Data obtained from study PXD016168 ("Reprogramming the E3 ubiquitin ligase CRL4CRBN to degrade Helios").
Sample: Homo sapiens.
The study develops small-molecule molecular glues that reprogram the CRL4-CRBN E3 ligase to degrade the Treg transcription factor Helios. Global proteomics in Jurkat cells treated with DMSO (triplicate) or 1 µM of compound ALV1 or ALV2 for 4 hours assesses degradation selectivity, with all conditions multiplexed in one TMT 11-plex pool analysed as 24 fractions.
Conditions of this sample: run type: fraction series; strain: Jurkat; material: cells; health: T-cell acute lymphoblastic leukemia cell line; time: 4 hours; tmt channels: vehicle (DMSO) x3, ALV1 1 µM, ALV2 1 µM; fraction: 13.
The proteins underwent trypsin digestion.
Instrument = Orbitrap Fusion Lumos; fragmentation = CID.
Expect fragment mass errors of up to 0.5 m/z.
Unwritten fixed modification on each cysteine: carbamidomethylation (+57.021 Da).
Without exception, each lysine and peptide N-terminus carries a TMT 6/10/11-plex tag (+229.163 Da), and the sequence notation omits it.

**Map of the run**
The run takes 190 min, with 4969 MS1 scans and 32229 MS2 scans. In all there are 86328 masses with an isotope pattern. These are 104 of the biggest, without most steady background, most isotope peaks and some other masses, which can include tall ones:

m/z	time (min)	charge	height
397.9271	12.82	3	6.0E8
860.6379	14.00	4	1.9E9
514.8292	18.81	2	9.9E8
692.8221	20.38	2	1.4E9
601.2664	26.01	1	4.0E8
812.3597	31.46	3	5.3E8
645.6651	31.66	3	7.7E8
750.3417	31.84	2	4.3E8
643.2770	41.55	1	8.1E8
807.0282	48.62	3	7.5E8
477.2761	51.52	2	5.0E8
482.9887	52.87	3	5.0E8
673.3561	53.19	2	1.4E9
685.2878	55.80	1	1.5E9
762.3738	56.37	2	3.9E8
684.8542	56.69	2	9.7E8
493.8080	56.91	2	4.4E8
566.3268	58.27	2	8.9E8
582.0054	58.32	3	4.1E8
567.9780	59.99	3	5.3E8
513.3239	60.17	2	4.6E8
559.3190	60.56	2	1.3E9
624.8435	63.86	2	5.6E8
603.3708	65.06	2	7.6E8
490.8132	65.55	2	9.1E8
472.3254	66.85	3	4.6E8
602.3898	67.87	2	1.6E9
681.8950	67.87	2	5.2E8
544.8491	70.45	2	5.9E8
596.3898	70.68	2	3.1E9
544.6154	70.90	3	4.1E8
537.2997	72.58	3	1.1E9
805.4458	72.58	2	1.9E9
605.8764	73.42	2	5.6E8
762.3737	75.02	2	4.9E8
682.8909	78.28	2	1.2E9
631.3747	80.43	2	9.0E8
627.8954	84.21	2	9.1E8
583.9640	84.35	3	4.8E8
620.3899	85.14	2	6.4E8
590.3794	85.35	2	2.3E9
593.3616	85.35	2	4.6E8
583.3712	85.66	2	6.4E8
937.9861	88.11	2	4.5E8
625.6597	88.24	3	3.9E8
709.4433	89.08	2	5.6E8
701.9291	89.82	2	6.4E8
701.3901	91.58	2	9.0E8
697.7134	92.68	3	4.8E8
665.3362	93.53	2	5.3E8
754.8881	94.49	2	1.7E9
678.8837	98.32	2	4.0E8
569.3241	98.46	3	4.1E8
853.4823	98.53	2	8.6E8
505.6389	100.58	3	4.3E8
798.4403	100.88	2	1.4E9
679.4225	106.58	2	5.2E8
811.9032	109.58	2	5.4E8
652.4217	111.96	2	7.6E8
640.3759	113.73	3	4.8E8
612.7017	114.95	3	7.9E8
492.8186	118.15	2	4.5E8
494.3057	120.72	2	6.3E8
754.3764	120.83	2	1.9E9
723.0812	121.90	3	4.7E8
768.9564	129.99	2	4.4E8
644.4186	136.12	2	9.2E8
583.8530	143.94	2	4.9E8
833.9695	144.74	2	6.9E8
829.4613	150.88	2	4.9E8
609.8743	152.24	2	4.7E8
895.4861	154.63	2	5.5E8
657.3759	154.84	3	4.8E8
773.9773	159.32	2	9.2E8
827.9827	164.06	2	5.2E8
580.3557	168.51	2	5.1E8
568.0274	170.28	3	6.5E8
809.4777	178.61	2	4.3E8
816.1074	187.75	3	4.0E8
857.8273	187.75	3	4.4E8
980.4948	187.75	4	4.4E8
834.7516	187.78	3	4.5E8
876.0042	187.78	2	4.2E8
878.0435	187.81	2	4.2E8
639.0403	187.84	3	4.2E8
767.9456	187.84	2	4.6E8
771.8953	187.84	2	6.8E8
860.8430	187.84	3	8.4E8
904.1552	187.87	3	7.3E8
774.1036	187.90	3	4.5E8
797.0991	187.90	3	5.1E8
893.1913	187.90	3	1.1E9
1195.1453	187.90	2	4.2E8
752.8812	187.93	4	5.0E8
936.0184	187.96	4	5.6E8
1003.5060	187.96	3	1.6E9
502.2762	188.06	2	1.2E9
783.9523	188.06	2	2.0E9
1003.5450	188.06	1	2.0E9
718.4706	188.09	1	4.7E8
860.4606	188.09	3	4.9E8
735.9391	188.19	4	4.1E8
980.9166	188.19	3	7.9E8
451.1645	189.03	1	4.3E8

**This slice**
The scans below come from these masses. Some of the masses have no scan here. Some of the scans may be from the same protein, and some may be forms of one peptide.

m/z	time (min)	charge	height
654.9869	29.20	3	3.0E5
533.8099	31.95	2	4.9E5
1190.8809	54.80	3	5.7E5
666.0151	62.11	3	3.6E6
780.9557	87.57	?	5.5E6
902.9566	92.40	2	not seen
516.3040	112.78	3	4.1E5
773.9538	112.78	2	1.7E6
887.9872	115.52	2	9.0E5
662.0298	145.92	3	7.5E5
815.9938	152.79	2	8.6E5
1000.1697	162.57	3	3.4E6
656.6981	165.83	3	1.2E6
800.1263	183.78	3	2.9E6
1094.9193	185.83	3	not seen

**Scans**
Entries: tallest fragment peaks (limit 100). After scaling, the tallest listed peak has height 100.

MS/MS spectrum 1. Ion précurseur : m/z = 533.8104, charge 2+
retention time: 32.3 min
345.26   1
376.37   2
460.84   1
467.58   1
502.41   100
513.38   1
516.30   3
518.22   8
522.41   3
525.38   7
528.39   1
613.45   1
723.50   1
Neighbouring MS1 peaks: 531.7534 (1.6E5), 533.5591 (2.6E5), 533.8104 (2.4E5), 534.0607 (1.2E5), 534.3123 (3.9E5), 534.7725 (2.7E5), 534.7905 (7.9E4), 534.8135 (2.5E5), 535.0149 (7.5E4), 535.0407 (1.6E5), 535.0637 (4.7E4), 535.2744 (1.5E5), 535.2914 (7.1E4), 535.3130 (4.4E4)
Peak identities: no assignments
Matches: unassigned

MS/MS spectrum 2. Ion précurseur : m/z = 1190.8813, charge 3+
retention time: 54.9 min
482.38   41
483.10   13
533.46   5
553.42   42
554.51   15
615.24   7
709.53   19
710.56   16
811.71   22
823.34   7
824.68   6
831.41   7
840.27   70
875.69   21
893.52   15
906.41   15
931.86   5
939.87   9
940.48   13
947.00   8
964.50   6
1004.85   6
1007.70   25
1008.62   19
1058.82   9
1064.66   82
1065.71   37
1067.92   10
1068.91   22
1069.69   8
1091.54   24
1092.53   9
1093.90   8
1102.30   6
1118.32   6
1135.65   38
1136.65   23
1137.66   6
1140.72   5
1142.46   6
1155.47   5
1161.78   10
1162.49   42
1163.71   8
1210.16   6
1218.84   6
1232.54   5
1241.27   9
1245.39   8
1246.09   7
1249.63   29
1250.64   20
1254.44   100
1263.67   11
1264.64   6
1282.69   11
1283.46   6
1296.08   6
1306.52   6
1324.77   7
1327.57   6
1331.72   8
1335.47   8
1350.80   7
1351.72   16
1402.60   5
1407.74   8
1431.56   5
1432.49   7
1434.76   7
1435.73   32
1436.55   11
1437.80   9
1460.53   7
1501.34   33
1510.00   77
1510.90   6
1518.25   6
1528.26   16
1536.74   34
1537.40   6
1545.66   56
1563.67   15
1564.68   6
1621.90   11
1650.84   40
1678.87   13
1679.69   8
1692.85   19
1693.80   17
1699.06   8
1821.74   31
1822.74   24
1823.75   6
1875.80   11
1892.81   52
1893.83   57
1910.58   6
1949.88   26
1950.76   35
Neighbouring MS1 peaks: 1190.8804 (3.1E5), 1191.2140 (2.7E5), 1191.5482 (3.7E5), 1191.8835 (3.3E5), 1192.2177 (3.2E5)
Peak identities: 482.38 [y4], 553.42 [y5 +A], 709.53 [y7 +GV], 1007.70 [y10 +PSN], 1064.66 [y11 +G], 1135.65 [y12 +A], 1263.67 [y13 +Q], 1350.80 [y14 +S], 1437.80 [y15 +S], 1621.90 [y17 +PS], 811.71 [y17++], 1678.87 [y18 +G], 840.27 [y18++], 875.69 [y19++ +A], 939.87 [y20++ +E], 1004.85 [y21++ +E], 1068.91 [y22++ +Q], 1161.78 [y24++ +GE], 906.41 [b6], 1091.54 [b8 +GQ], 1162.49 [b9 +A], 1249.63 [b10 +S], 1306.52 [b11 +G], 1435.73 [b12 +E], 1563.67 [b13 +Q], 1692.85 [b14 +E], 1821.74 [b15 +E], 1892.81 [b16 +A], 1949.88 [b17 +G], 1254.44 [b23++], 1282.69 [b24++ +G], 1510.00 [b29++], 1699.06 [b33++], 893.52 [y9-NH3], 1232.54 [b10-NH3], 1875.80 [b16-NH3], 1545.66 [b30++ or b13-H2O], 554.51 [y5 13C], 1008.62 [y10 13C], 1065.71 [y11 13C], 1092.53 [b8 13C], 1136.65 [y12 13C], 1250.64 [b10 13C], 1264.64 [y13 13C], 1436.55 [b12 13C], 1564.68 [b13 13C], 1679.69 [y18 13C], 1693.80 [b14 13C], 1822.74 [b15 13C], 1893.83 [b16 13C], 1950.76 [b17 13C]
Matches:
#1 EDETSDGQASGEQEEAGPSSSQAGPSNGVAPLPR (secure)
Source protein: tRNA-splicing endonuclease subunit Sen34 (TSEN34, Q9BSV6)

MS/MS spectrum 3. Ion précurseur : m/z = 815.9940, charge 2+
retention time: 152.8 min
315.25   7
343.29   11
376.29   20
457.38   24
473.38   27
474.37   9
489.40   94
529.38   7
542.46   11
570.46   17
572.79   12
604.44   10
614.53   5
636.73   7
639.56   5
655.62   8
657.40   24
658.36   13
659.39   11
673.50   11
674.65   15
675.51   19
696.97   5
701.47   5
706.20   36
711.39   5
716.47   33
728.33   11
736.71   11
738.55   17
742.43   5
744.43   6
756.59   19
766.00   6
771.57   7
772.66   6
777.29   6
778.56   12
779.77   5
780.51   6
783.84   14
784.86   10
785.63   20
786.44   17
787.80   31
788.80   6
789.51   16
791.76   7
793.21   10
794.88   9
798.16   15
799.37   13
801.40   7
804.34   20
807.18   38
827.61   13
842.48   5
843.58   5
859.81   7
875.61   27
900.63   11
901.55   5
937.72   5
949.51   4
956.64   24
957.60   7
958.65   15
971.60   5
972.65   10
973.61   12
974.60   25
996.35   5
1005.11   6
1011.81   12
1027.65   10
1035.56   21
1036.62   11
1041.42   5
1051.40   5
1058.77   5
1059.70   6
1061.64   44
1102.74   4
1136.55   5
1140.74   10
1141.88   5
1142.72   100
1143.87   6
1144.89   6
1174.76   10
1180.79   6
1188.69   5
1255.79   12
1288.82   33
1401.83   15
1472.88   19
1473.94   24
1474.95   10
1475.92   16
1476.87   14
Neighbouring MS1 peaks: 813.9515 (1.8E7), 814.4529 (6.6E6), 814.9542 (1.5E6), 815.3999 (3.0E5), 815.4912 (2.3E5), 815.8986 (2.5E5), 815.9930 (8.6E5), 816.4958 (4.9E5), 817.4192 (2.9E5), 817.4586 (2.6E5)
Peak identities: 376.29 [y1 +K], 489.40 [y2 +L], 604.44 [y3 +D], 675.51 [y4 +A], 875.61 [y6 +AE], 974.60 [y7 +V], 1061.64 [y8 +S], 1174.76 [y9 +I], 1288.82 [y10 +N], 343.29 [b1 +I], 457.38 [b2 +N], 570.46 [b3 +I], 657.40 [b4 +S], 756.59 [b5 +V], 827.61 [b6 +A], 956.64 [b7 +E], 1027.65 [b8 +A], 1142.72 [b9 +D], 1255.79 [b10 +L], 639.56 [b4-H2O], 738.55 [b5-H2O], 315.25 [a1], 542.46 [a3], 807.18 [parent-H2O++], 658.36 [b4 13C], 1143.87 [b9 13C]
Matches:
#1 INISVAEADLK (secure)
Source protein: Nucleolar protein 8 (NOL8, Q76FK4)

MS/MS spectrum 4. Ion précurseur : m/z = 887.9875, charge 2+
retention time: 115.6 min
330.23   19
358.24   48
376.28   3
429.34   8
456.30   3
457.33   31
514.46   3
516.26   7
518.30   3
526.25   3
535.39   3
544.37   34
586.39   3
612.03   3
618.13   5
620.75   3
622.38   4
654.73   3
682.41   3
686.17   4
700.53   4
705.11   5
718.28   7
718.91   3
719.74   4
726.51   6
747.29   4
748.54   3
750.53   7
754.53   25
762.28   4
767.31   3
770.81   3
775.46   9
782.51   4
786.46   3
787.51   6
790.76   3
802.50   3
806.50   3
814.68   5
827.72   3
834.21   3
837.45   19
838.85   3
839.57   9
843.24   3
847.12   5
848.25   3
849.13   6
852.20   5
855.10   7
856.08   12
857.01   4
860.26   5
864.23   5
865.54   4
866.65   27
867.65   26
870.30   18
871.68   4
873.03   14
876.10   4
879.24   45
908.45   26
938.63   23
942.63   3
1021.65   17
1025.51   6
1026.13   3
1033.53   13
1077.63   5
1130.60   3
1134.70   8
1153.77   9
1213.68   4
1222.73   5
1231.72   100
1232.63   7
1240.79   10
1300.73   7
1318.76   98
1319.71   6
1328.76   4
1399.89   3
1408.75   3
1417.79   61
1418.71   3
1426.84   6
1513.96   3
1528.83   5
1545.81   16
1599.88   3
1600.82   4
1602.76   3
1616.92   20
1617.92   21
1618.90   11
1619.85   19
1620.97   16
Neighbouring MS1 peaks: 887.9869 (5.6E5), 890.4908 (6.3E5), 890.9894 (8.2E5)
Peak identities: 535.39 [y4], 622.38 [y5 +S], 750.53 [y6 +Q], 837.45 [y7 +S], 908.45 [y8 +A], 1021.65 [y9 +L], 1134.70 [y10 +L], 1231.72 [y11 +P], 1318.76 [y12 +S], 1417.79 [y13 +V], 358.24 [b1 +Q], 457.33 [b2 +V], 544.37 [b3 +S], 754.53 [b5 +PL], 867.65 [b6 +L], 938.63 [b7 +A], 1153.77 [b9 +SQ], 1240.79 [b10 +S], 1426.84 [b11 +W], 1513.96 [b12 +S], 1600.82 [b13 +S], 518.30 [y4-NH3], 1213.68 [y11-H2O], 1300.73 [y12-H2O], 1222.73 [b10-H2O], 1408.75 [b11-H2O], 330.23 [a1], 429.34 [a2], 726.51 [a5], 839.57 [a6], 879.24 [parent-H2O++], 1232.63 [y11 13C], 1319.71 [y12 13C], 1418.71 [y13 13C]
Matches:
#1 QVSPLLASQSWSSR (secure)
Source protein: Meiosis regulator and mRNA stability factor 1 (MARF1, Q9Y4F3)

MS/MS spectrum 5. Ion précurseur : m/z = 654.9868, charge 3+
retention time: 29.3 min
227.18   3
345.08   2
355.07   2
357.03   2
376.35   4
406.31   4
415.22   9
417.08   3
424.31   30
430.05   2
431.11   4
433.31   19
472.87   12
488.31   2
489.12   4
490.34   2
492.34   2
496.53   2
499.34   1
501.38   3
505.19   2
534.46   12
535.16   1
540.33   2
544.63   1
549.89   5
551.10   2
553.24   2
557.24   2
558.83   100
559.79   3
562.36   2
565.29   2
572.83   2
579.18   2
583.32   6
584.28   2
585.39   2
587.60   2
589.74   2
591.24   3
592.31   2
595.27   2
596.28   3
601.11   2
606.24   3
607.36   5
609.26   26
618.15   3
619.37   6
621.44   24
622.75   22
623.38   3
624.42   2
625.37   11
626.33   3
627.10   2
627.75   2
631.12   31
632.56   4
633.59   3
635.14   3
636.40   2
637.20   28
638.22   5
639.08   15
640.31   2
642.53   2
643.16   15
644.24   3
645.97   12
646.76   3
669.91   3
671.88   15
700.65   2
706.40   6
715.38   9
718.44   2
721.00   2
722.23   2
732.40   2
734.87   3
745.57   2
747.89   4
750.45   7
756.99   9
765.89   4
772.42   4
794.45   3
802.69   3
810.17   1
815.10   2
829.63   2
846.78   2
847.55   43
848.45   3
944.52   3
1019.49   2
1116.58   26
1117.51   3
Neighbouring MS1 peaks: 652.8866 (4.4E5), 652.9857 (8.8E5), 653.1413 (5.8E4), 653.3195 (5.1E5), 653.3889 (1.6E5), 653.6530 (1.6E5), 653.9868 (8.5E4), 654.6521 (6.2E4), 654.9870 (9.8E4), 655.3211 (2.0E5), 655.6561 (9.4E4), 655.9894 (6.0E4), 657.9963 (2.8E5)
Peak identities: 376.35 [y1 +K], 433.31 [y2 +G], 534.46 [y3 +T], 621.44 [y4 +S], 750.45 [y5 +E], 847.55 [y6 +P], 424.31 [y6++], 1019.49 [y8 +GD], 669.91 [y11++ +FGD], 625.37 [b3 +EEH], 772.42 [b4 +F], 415.22 [b5++ +G], 944.52 [b6 +D], 1116.58 [b8 +GD], 558.83 [b8++], 671.88 [b10++ +PE], 715.38 [b11++ +S], 765.89 [b12++ +T], 756.99 [b12-H2O++], 472.87 [b6++ or y7-H2O++], 626.33 [b3 13C], 848.45 [y6 13C], 1117.51 [b8 13C]
Matches:
#1 EEHFGDGDPESTGK (secure)
Source protein: Transcription elongation factor A N-terminal and central domain-containing protein (TCEANC, Q8N8B7)

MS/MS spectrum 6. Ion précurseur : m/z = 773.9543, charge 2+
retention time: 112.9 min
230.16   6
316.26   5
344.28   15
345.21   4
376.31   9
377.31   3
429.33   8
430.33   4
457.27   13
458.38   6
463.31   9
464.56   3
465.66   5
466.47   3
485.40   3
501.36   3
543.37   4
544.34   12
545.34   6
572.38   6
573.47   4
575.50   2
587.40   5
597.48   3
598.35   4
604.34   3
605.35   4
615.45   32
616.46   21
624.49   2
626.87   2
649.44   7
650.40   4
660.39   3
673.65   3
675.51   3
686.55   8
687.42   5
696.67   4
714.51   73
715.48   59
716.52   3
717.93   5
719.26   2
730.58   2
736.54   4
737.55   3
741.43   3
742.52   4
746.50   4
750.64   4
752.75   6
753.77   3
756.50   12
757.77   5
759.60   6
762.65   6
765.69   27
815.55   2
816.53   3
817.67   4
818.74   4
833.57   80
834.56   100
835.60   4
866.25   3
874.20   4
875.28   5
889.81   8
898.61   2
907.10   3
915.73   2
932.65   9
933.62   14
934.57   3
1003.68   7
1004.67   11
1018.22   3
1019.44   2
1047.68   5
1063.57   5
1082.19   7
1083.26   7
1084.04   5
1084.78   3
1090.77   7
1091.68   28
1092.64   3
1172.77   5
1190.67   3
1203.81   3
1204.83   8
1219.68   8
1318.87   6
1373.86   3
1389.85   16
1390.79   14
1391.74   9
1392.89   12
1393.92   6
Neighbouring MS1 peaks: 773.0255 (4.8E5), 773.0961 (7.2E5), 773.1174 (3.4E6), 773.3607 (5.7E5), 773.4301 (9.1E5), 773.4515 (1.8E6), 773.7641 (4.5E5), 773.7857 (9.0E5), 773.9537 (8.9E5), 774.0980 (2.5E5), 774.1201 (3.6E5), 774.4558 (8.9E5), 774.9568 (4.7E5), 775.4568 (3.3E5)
Peak identities: 376.31 [y1 +K], 463.31 [y2 +S], 649.44 [y3 +W], 736.54 [y4 +S], 833.57 [y5 +P], 932.65 [y6 +V], 1003.68 [y7 +A], 1203.81 [y9 +IS], 344.28 [b1 +N], 457.27 [b2 +I], 544.34 [b3 +S], 615.45 [b4 +A], 714.51 [b5 +V], 898.61 [b7 +PS], 1084.78 [b8 +W], 815.55 [y5-H2O], 816.53 [y5-NH3], 597.48 [b4-H2O], 598.35 [b4-NH3], 316.26 [a1], 429.33 [a2], 587.40 [a4], 686.55 [a5], 377.31 [y1 13C], 737.55 [y4 13C]
Matches:
#1 NISAVPSWSK (secure)
Source protein: Serine/threonine-protein phosphatase 2A activator (PTPA, Q15257)

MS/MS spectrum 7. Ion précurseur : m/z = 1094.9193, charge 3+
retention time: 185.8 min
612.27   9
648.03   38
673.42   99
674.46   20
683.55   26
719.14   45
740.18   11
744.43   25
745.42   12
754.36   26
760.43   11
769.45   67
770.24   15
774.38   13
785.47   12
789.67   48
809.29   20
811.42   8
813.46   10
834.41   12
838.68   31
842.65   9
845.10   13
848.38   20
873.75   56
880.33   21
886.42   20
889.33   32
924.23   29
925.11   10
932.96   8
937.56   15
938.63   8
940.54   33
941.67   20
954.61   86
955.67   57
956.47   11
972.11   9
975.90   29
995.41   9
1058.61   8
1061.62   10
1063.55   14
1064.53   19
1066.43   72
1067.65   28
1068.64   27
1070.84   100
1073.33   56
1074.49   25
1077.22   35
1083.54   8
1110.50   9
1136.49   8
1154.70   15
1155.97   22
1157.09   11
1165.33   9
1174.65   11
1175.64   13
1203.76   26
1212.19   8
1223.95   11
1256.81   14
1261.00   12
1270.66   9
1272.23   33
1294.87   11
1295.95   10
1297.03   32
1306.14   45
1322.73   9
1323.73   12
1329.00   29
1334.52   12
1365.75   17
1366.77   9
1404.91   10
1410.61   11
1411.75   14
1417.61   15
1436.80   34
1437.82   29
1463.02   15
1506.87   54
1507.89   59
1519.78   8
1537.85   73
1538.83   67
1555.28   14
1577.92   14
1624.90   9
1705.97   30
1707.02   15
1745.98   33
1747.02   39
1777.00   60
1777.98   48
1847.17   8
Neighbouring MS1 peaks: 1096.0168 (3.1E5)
Peak identities: 673.42 [y6], 744.43 [y7 +A], 954.61 [y9 +PL], 1067.65 [y10 +L], 1154.70 [y11 +S], 1322.73 [y13 +PA], 1506.87 [y15 +PS], 1577.92 [y16 +A], 789.67 [y16++], 1745.98 [y18 +PA], 873.75 [y18++], 1847.17 [y19 +T], 924.23 [y19++], 995.41 [y21++ +AA], 1066.43 [y23++ +AA], 940.54 [b8], 1294.87 [b12], 1365.75 [b13 +A], 1436.80 [b14 +A], 1537.85 [b15 +T], 1705.97 [b17 +PA], 1777.00 [b18 +A], 889.33 [b18++], 1165.33 [b24++], 1306.14 [b27++ +PLA], 1463.02 [b30++ +PGC], 1136.49 [y11-H2O], 1519.78 [b15-H2O], 972.11 [b20-H2O++], 1297.03 [b27-H2O++], 937.56 [b19++ or y9-NH3], 674.46 [y6 13C], 745.42 [y7 13C], 941.67 [b8 13C], 955.67 [y9 13C], 1295.95 [b12 13C], 1366.77 [b13 13C], 1437.82 [b14 13C], 1507.89 [y15 13C], 1538.83 [b15 13C], 1707.02 [b17 13C], 1747.02 [y18 13C], 1777.98 [b18 13C]
Matches:
#1 AAAPGTLEPDAAAATPAAPSPASLPLAPGCALR (secure)
Source protein: Refilin-B (RFLNB, Q8N5W9)

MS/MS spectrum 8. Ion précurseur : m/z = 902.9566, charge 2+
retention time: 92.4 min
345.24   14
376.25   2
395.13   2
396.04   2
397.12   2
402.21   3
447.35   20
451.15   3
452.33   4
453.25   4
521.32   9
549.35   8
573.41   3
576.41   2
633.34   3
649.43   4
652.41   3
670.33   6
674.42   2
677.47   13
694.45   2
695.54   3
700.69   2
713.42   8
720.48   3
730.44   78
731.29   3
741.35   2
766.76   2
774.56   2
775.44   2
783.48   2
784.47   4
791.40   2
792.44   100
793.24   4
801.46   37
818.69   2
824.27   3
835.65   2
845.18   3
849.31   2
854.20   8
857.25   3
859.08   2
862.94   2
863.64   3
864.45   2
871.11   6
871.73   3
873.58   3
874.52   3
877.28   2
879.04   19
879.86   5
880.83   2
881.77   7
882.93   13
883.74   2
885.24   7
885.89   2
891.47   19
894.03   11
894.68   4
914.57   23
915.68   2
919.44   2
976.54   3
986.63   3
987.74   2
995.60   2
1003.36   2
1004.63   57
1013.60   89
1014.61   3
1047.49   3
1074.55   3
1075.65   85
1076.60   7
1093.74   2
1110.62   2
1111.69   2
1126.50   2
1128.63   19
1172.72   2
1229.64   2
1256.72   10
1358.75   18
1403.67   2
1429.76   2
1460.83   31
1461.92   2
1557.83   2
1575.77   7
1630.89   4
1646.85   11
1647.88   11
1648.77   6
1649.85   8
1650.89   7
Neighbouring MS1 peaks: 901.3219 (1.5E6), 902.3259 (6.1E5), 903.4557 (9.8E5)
Peak identities: 447.35 [y5], 576.41 [y6 +E], 633.34 [y7 +G], 730.44 [y8 +P], 801.46 [y9 +A], 914.57 [y10 +L], 1013.60 [y11 +V], 1128.63 [y12 +D], 1256.72 [y13 +Q], 1403.67 [y14 +F], 1460.83 [y15 +G], 345.24 [b1 +D], 402.21 [b2 +G], 549.35 [b3 +F], 677.47 [b4 +Q], 792.44 [b5 +D], 891.47 [b6 +V], 1004.63 [b7 +L], 1075.65 [b8 +A], 1172.72 [b9 +P], 1358.75 [b11 +GE], 1630.89 [b15], 713.42 [y8-NH3], 783.48 [y9-H2O], 784.47 [y9-NH3], 995.60 [y11-H2O], 1110.62 [y12-H2O], 774.56 [b5-H2O], 873.58 [b6-H2O], 874.52 [b6-NH3], 986.63 [b7-H2O], 521.32 [a3], 649.43 [a4], 976.54 [a7], 894.03 [parent-H2O++], 731.29 [y8 13C], 793.24 [b5 13C], 915.68 [y10 13C], 987.74 [b7-H2O 13C], 1014.61 [y11 13C], 1076.60 [b8 13C], 1461.92 [y15 13C]
Matches:
#1 DGFQDVLAPGEGSAGR (secure)
Source protein: Patatin-like phospholipase domain-containing protein 6 (PNPLA6, Q8IY17)

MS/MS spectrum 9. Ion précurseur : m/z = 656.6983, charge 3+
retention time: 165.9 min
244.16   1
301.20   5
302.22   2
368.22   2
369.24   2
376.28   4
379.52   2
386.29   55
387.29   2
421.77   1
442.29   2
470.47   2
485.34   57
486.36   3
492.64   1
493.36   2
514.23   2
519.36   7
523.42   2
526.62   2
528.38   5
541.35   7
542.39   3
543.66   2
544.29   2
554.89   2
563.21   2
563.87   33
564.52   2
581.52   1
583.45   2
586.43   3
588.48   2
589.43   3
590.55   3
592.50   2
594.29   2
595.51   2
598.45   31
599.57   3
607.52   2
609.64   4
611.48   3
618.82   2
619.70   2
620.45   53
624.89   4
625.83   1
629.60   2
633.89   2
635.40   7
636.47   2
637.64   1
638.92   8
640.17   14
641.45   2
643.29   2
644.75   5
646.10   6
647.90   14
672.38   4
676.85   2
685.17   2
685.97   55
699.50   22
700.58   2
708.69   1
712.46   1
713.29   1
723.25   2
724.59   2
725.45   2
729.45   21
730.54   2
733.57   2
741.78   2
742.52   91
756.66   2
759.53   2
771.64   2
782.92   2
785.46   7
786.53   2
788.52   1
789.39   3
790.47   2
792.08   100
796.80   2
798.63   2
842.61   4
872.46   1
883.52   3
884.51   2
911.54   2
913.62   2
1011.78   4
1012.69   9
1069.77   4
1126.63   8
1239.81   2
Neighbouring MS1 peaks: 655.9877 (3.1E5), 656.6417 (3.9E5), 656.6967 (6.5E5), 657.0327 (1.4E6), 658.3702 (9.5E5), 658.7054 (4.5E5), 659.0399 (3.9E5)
Peak identities: 386.29 [y3 +PNR], 485.34 [y4 +V], 598.45 [y5 +L], 729.45 [y6 +M], 842.61 [y7 +L], 635.40 [y12++], 756.66 [y14++ +EL], 586.43 [b3 +VQE], 699.50 [b4 +L], 528.38 [b8++], 1126.63 [b9 +A], 563.87 [b9++], 1239.81 [b10 +L], 620.45 [b10++], 685.97 [b11++ +M], 742.52 [b12++ +L], 792.08 [b13++ +V], 519.36 [b8-H2O++], 387.29 [y3 13C], 486.36 [y4 13C], 599.57 [y5 13C], 700.58 [b4 13C], 730.54 [y6 13C]
Matches:
#1 VQELPDSGALMLVPNR (secure)
Source protein: AP-4 complex subunit beta-1 (AP4B1, Q9Y6B7)

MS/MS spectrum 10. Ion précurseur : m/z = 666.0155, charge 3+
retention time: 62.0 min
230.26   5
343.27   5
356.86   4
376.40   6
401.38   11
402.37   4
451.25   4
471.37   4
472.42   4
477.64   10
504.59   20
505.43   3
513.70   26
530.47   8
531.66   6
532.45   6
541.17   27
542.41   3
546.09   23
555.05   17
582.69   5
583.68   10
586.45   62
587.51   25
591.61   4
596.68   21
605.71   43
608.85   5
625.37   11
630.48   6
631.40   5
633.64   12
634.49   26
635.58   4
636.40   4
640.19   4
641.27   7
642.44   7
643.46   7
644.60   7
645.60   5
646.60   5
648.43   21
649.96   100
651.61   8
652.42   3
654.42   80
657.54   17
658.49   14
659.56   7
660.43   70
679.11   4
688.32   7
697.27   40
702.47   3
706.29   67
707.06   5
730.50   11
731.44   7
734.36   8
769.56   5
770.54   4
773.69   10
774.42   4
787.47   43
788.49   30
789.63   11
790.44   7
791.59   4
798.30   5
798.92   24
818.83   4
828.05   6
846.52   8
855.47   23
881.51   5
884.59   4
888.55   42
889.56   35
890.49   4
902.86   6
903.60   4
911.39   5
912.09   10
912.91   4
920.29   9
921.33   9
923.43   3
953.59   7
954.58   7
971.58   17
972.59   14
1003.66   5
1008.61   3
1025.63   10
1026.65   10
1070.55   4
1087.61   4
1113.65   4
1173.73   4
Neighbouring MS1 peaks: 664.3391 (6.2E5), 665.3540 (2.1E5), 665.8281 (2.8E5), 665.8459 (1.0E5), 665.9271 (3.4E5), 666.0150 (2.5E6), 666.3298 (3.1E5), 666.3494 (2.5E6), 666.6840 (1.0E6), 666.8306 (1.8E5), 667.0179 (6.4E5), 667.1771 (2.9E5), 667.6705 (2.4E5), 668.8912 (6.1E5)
Peak identities: 401.38 [y3 +LLR], 530.47 [y4 +E], 658.49 [y5 +Q], 888.55 [y7 +TE], 1025.63 [y8 +H], 513.70 [y8++], 706.29 [y13++], 343.27 [b1 +L], 471.37 [b3 +GA], 586.45 [b4 +D], 643.46 [b5 +G], 730.50 [b6 +S], 884.59 [b8 +GP], 971.58 [b9 +S], 555.05 [b10++ +H], 953.59 [b9-H2O], 546.09 [b10-H2O++ or y16-H2O+++], 605.71 [y10++ or b11++], 787.47 [y6 or b7], 660.43 [parent-H2O+++], 402.37 [y3 13C], 587.51 [b4 13C], 659.56 [y5 13C]
Matches:
#1 LGADGSGPSHTEQELLR (secure)
Source protein: Meiosis regulator and mRNA stability factor 1 (MARF1, Q9Y4F3)

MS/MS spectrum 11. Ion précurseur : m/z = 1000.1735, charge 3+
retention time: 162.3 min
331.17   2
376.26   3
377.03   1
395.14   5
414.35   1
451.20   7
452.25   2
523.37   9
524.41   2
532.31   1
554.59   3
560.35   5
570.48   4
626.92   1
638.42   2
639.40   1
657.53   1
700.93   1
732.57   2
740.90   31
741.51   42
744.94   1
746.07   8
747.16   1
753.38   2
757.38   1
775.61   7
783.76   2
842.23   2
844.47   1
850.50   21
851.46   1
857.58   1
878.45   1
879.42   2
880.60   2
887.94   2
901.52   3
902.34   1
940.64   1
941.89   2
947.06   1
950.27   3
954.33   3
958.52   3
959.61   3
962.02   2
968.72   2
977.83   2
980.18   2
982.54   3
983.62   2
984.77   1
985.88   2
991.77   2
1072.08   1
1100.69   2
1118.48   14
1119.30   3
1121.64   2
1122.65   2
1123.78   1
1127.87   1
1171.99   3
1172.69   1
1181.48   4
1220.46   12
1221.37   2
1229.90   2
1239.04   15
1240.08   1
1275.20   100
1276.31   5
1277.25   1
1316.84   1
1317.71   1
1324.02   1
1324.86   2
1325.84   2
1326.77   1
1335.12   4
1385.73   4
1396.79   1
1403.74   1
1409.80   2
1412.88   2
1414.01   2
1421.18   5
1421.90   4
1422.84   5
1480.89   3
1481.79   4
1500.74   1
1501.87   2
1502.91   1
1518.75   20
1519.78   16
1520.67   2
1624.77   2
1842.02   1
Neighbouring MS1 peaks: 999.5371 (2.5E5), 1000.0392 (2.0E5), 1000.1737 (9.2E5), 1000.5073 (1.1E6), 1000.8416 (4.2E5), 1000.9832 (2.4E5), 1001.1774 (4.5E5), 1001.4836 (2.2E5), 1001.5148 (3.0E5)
Peak identities: 376.26 [y1 +K], 523.37 [y2 +F], 638.42 [y3 +D], 554.59 [y7++], 1480.89 [y10 +PFE], 740.90 [y10++], 842.23 [y12++ +SD], 950.27 [y14++ +SE], 1220.46 [y19++], 331.17 [b1 +T], 560.35 [b3 +TQ], 1518.75 [b12], 1239.04 [b20++], 1275.20 [y20-H2O++], 850.50 [y20-H2O+++], 1385.73 [b11-H2O], 524.41 [y2 13C], 639.40 [y3 13C], 1519.78 [b12 13C]
Matches:
#1 TTQPSINESESDPFEVVRDDFK (secure)
Source protein: Nucleolar protein 8 (NOL8, Q76FK4)

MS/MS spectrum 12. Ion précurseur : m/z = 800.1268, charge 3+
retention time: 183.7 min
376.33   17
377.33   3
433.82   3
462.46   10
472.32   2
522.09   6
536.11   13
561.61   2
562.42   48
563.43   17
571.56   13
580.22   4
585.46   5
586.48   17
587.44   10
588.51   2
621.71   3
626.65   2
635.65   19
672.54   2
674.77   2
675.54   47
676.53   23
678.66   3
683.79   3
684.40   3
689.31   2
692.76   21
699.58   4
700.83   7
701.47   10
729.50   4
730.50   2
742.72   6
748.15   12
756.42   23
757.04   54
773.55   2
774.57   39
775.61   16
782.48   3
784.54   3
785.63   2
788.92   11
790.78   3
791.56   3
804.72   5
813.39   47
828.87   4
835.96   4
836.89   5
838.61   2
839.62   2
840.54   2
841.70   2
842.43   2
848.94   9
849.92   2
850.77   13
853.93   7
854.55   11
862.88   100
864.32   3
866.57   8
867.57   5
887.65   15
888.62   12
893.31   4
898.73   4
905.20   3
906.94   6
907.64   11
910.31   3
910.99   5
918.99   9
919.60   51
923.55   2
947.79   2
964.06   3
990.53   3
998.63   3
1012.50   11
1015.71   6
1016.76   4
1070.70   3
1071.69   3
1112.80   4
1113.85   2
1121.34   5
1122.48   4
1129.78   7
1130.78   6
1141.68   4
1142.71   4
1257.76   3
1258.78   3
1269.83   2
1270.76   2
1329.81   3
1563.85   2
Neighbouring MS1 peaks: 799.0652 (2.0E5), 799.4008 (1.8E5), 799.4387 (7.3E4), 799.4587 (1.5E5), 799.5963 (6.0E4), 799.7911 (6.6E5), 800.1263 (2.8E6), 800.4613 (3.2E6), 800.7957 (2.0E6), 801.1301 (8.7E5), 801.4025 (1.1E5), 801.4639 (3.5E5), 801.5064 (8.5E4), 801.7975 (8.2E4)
Peak identities: 376.33 [y1 +K], 562.42 [y2 +W], 675.54 [y3 +I], 774.57 [y4 +V], 887.65 [y5 +L], 1015.71 [y6 +Q], 1129.78 [y7 +N], 1257.76 [y8 +Q], 907.64 [y14++], 964.06 [y15++ +I], 472.32 [b2 +EL], 585.46 [b3 +I], 672.54 [b4 +S], 729.50 [b5 +G], 866.57 [b6 +H], 433.82 [b6++], 923.55 [b7 +G], 462.46 [b7++], 1070.70 [b8 +F], 536.11 [b8++], 1141.68 [b9 +A], 571.56 [b9++], 1269.83 [b10 +Q], 635.65 [b10++], 692.76 [b11++ +N], 756.42 [b12++ +Q], 813.39 [b13++ +L], 862.88 [b14++ +V], 918.99 [b15++ +I], 998.63 [y6-NH3], 701.47 [a5], 377.33 [y1 13C], 563.43 [y2 13C], 676.53 [y3 13C], 730.50 [b5 13C], 775.61 [y4 13C], 867.57 [b6 13C], 1016.76 [y6 13C], 1142.71 [b9 13C], 1270.76 [b10 13C]
Matches:
#1 ELISGHGFAQNQLVIWK (secure)
Source protein: Cell division cycle protein 20 homolog (CDC20, Q12834)

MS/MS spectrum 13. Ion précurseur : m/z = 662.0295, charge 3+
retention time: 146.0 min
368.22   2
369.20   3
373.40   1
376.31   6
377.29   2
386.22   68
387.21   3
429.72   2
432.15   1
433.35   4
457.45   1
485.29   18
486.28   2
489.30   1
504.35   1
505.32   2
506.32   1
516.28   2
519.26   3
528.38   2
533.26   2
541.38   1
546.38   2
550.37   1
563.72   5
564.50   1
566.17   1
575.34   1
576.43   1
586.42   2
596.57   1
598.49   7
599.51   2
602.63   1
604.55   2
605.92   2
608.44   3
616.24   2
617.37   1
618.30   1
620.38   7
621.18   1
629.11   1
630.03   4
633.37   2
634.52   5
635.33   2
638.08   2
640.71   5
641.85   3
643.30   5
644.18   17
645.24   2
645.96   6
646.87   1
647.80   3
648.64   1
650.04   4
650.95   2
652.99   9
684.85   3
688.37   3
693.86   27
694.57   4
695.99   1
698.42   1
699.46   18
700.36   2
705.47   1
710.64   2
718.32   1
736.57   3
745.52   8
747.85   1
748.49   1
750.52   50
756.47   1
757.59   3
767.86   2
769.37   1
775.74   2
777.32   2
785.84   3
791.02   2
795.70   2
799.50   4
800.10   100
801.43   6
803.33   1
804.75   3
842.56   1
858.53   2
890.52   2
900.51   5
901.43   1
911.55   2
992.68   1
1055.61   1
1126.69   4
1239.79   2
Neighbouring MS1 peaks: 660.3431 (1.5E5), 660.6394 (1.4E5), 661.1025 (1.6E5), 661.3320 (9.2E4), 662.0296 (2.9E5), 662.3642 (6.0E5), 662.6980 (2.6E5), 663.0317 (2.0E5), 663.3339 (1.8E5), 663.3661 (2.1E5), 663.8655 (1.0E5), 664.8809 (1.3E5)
Against scan 9, this peptide measures about 15.99 Da heavier. The peaks in common include scan 9's b3, b4, b9, b10, b10++, y3, y4 and y5. Shifted by that mass, divided by the ion's charge: scan 9's b11++ to 693.86, b12++ to 750.52, b13++ to 800.10, y6 to 745.52, y7 to 858.53.
Peak identities: 386.22 [y3 +PNR], 485.29 [y4 +V], 598.49 [y5 +L], 745.52 [y6 +M[+15.9949]], 858.53 [y7 +L], 643.30 [y12++], 586.42 [b3 +VQE], 699.46 [b4 +L], 1126.69 [b9], 1239.79 [b10 +L], 620.38 [b10++], 693.86 [b11++ +M[+15.9949]], 750.52 [b12++ +L], 800.10 [b13++ +V], 387.21 [y3 13C], 486.28 [y4 13C], 599.51 [y5 13C], 700.36 [b4 13C]
Matches:
#1 VQELPDSGALM[+15.9949]LVPNR (secure)
Source protein: AP-4 complex subunit beta-1 (AP4B1, Q9Y6B7)

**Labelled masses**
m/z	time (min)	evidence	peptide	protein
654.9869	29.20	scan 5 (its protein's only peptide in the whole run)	EEHFGDGDPESTGK	TCEANC (rests on one peptide)
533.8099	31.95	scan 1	unknown	-
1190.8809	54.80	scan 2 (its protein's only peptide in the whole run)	EDETSDGQASGEQEEAGPSSSQAGPSNGVAPLPR	TSEN34 (rests on one peptide)
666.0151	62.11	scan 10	LGADGSGPSHTEQELLR	MARF1
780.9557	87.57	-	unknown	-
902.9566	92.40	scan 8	DGFQDVLAPGEGSAGR	PNPLA6
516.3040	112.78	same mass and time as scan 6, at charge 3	NISAVPSWSK	PTPA
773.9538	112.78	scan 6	NISAVPSWSK	PTPA
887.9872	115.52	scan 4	QVSPLLASQSWSSR	MARF1
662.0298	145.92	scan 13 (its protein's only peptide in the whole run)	VQELPDSGALM[+15.9949]LVPNR	AP4B1 (rests on one peptide)
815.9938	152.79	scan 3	INISVAEADLK	NOL8
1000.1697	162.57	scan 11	TTQPSINESESDPFEVVRDDFK	NOL8
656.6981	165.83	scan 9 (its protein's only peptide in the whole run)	VQELPDSGALMLVPNR	AP4B1 (rests on one peptide)
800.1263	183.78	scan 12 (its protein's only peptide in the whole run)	ELISGHGFAQNQLVIWK	CDC20 (rests on one peptide)
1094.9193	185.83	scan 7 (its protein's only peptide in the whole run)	AAAPGTLEPDAAAATPAAPSPASLPLAPGCALR	RFLNB (rests on one peptide)

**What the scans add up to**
- Scans 3 and 11: 2 peptides of Nucleolar protein 8 (NOL8, Q76FK4). These scans cover residues 56-66 and 321-342 of its 1167 residues.
- Scans 4 and 10: 2 peptides of Meiosis regulator and mRNA stability factor 1 (MARF1, Q9Y4F3). These scans cover residues 744-757 and 1599-1615 of its 1742 residues.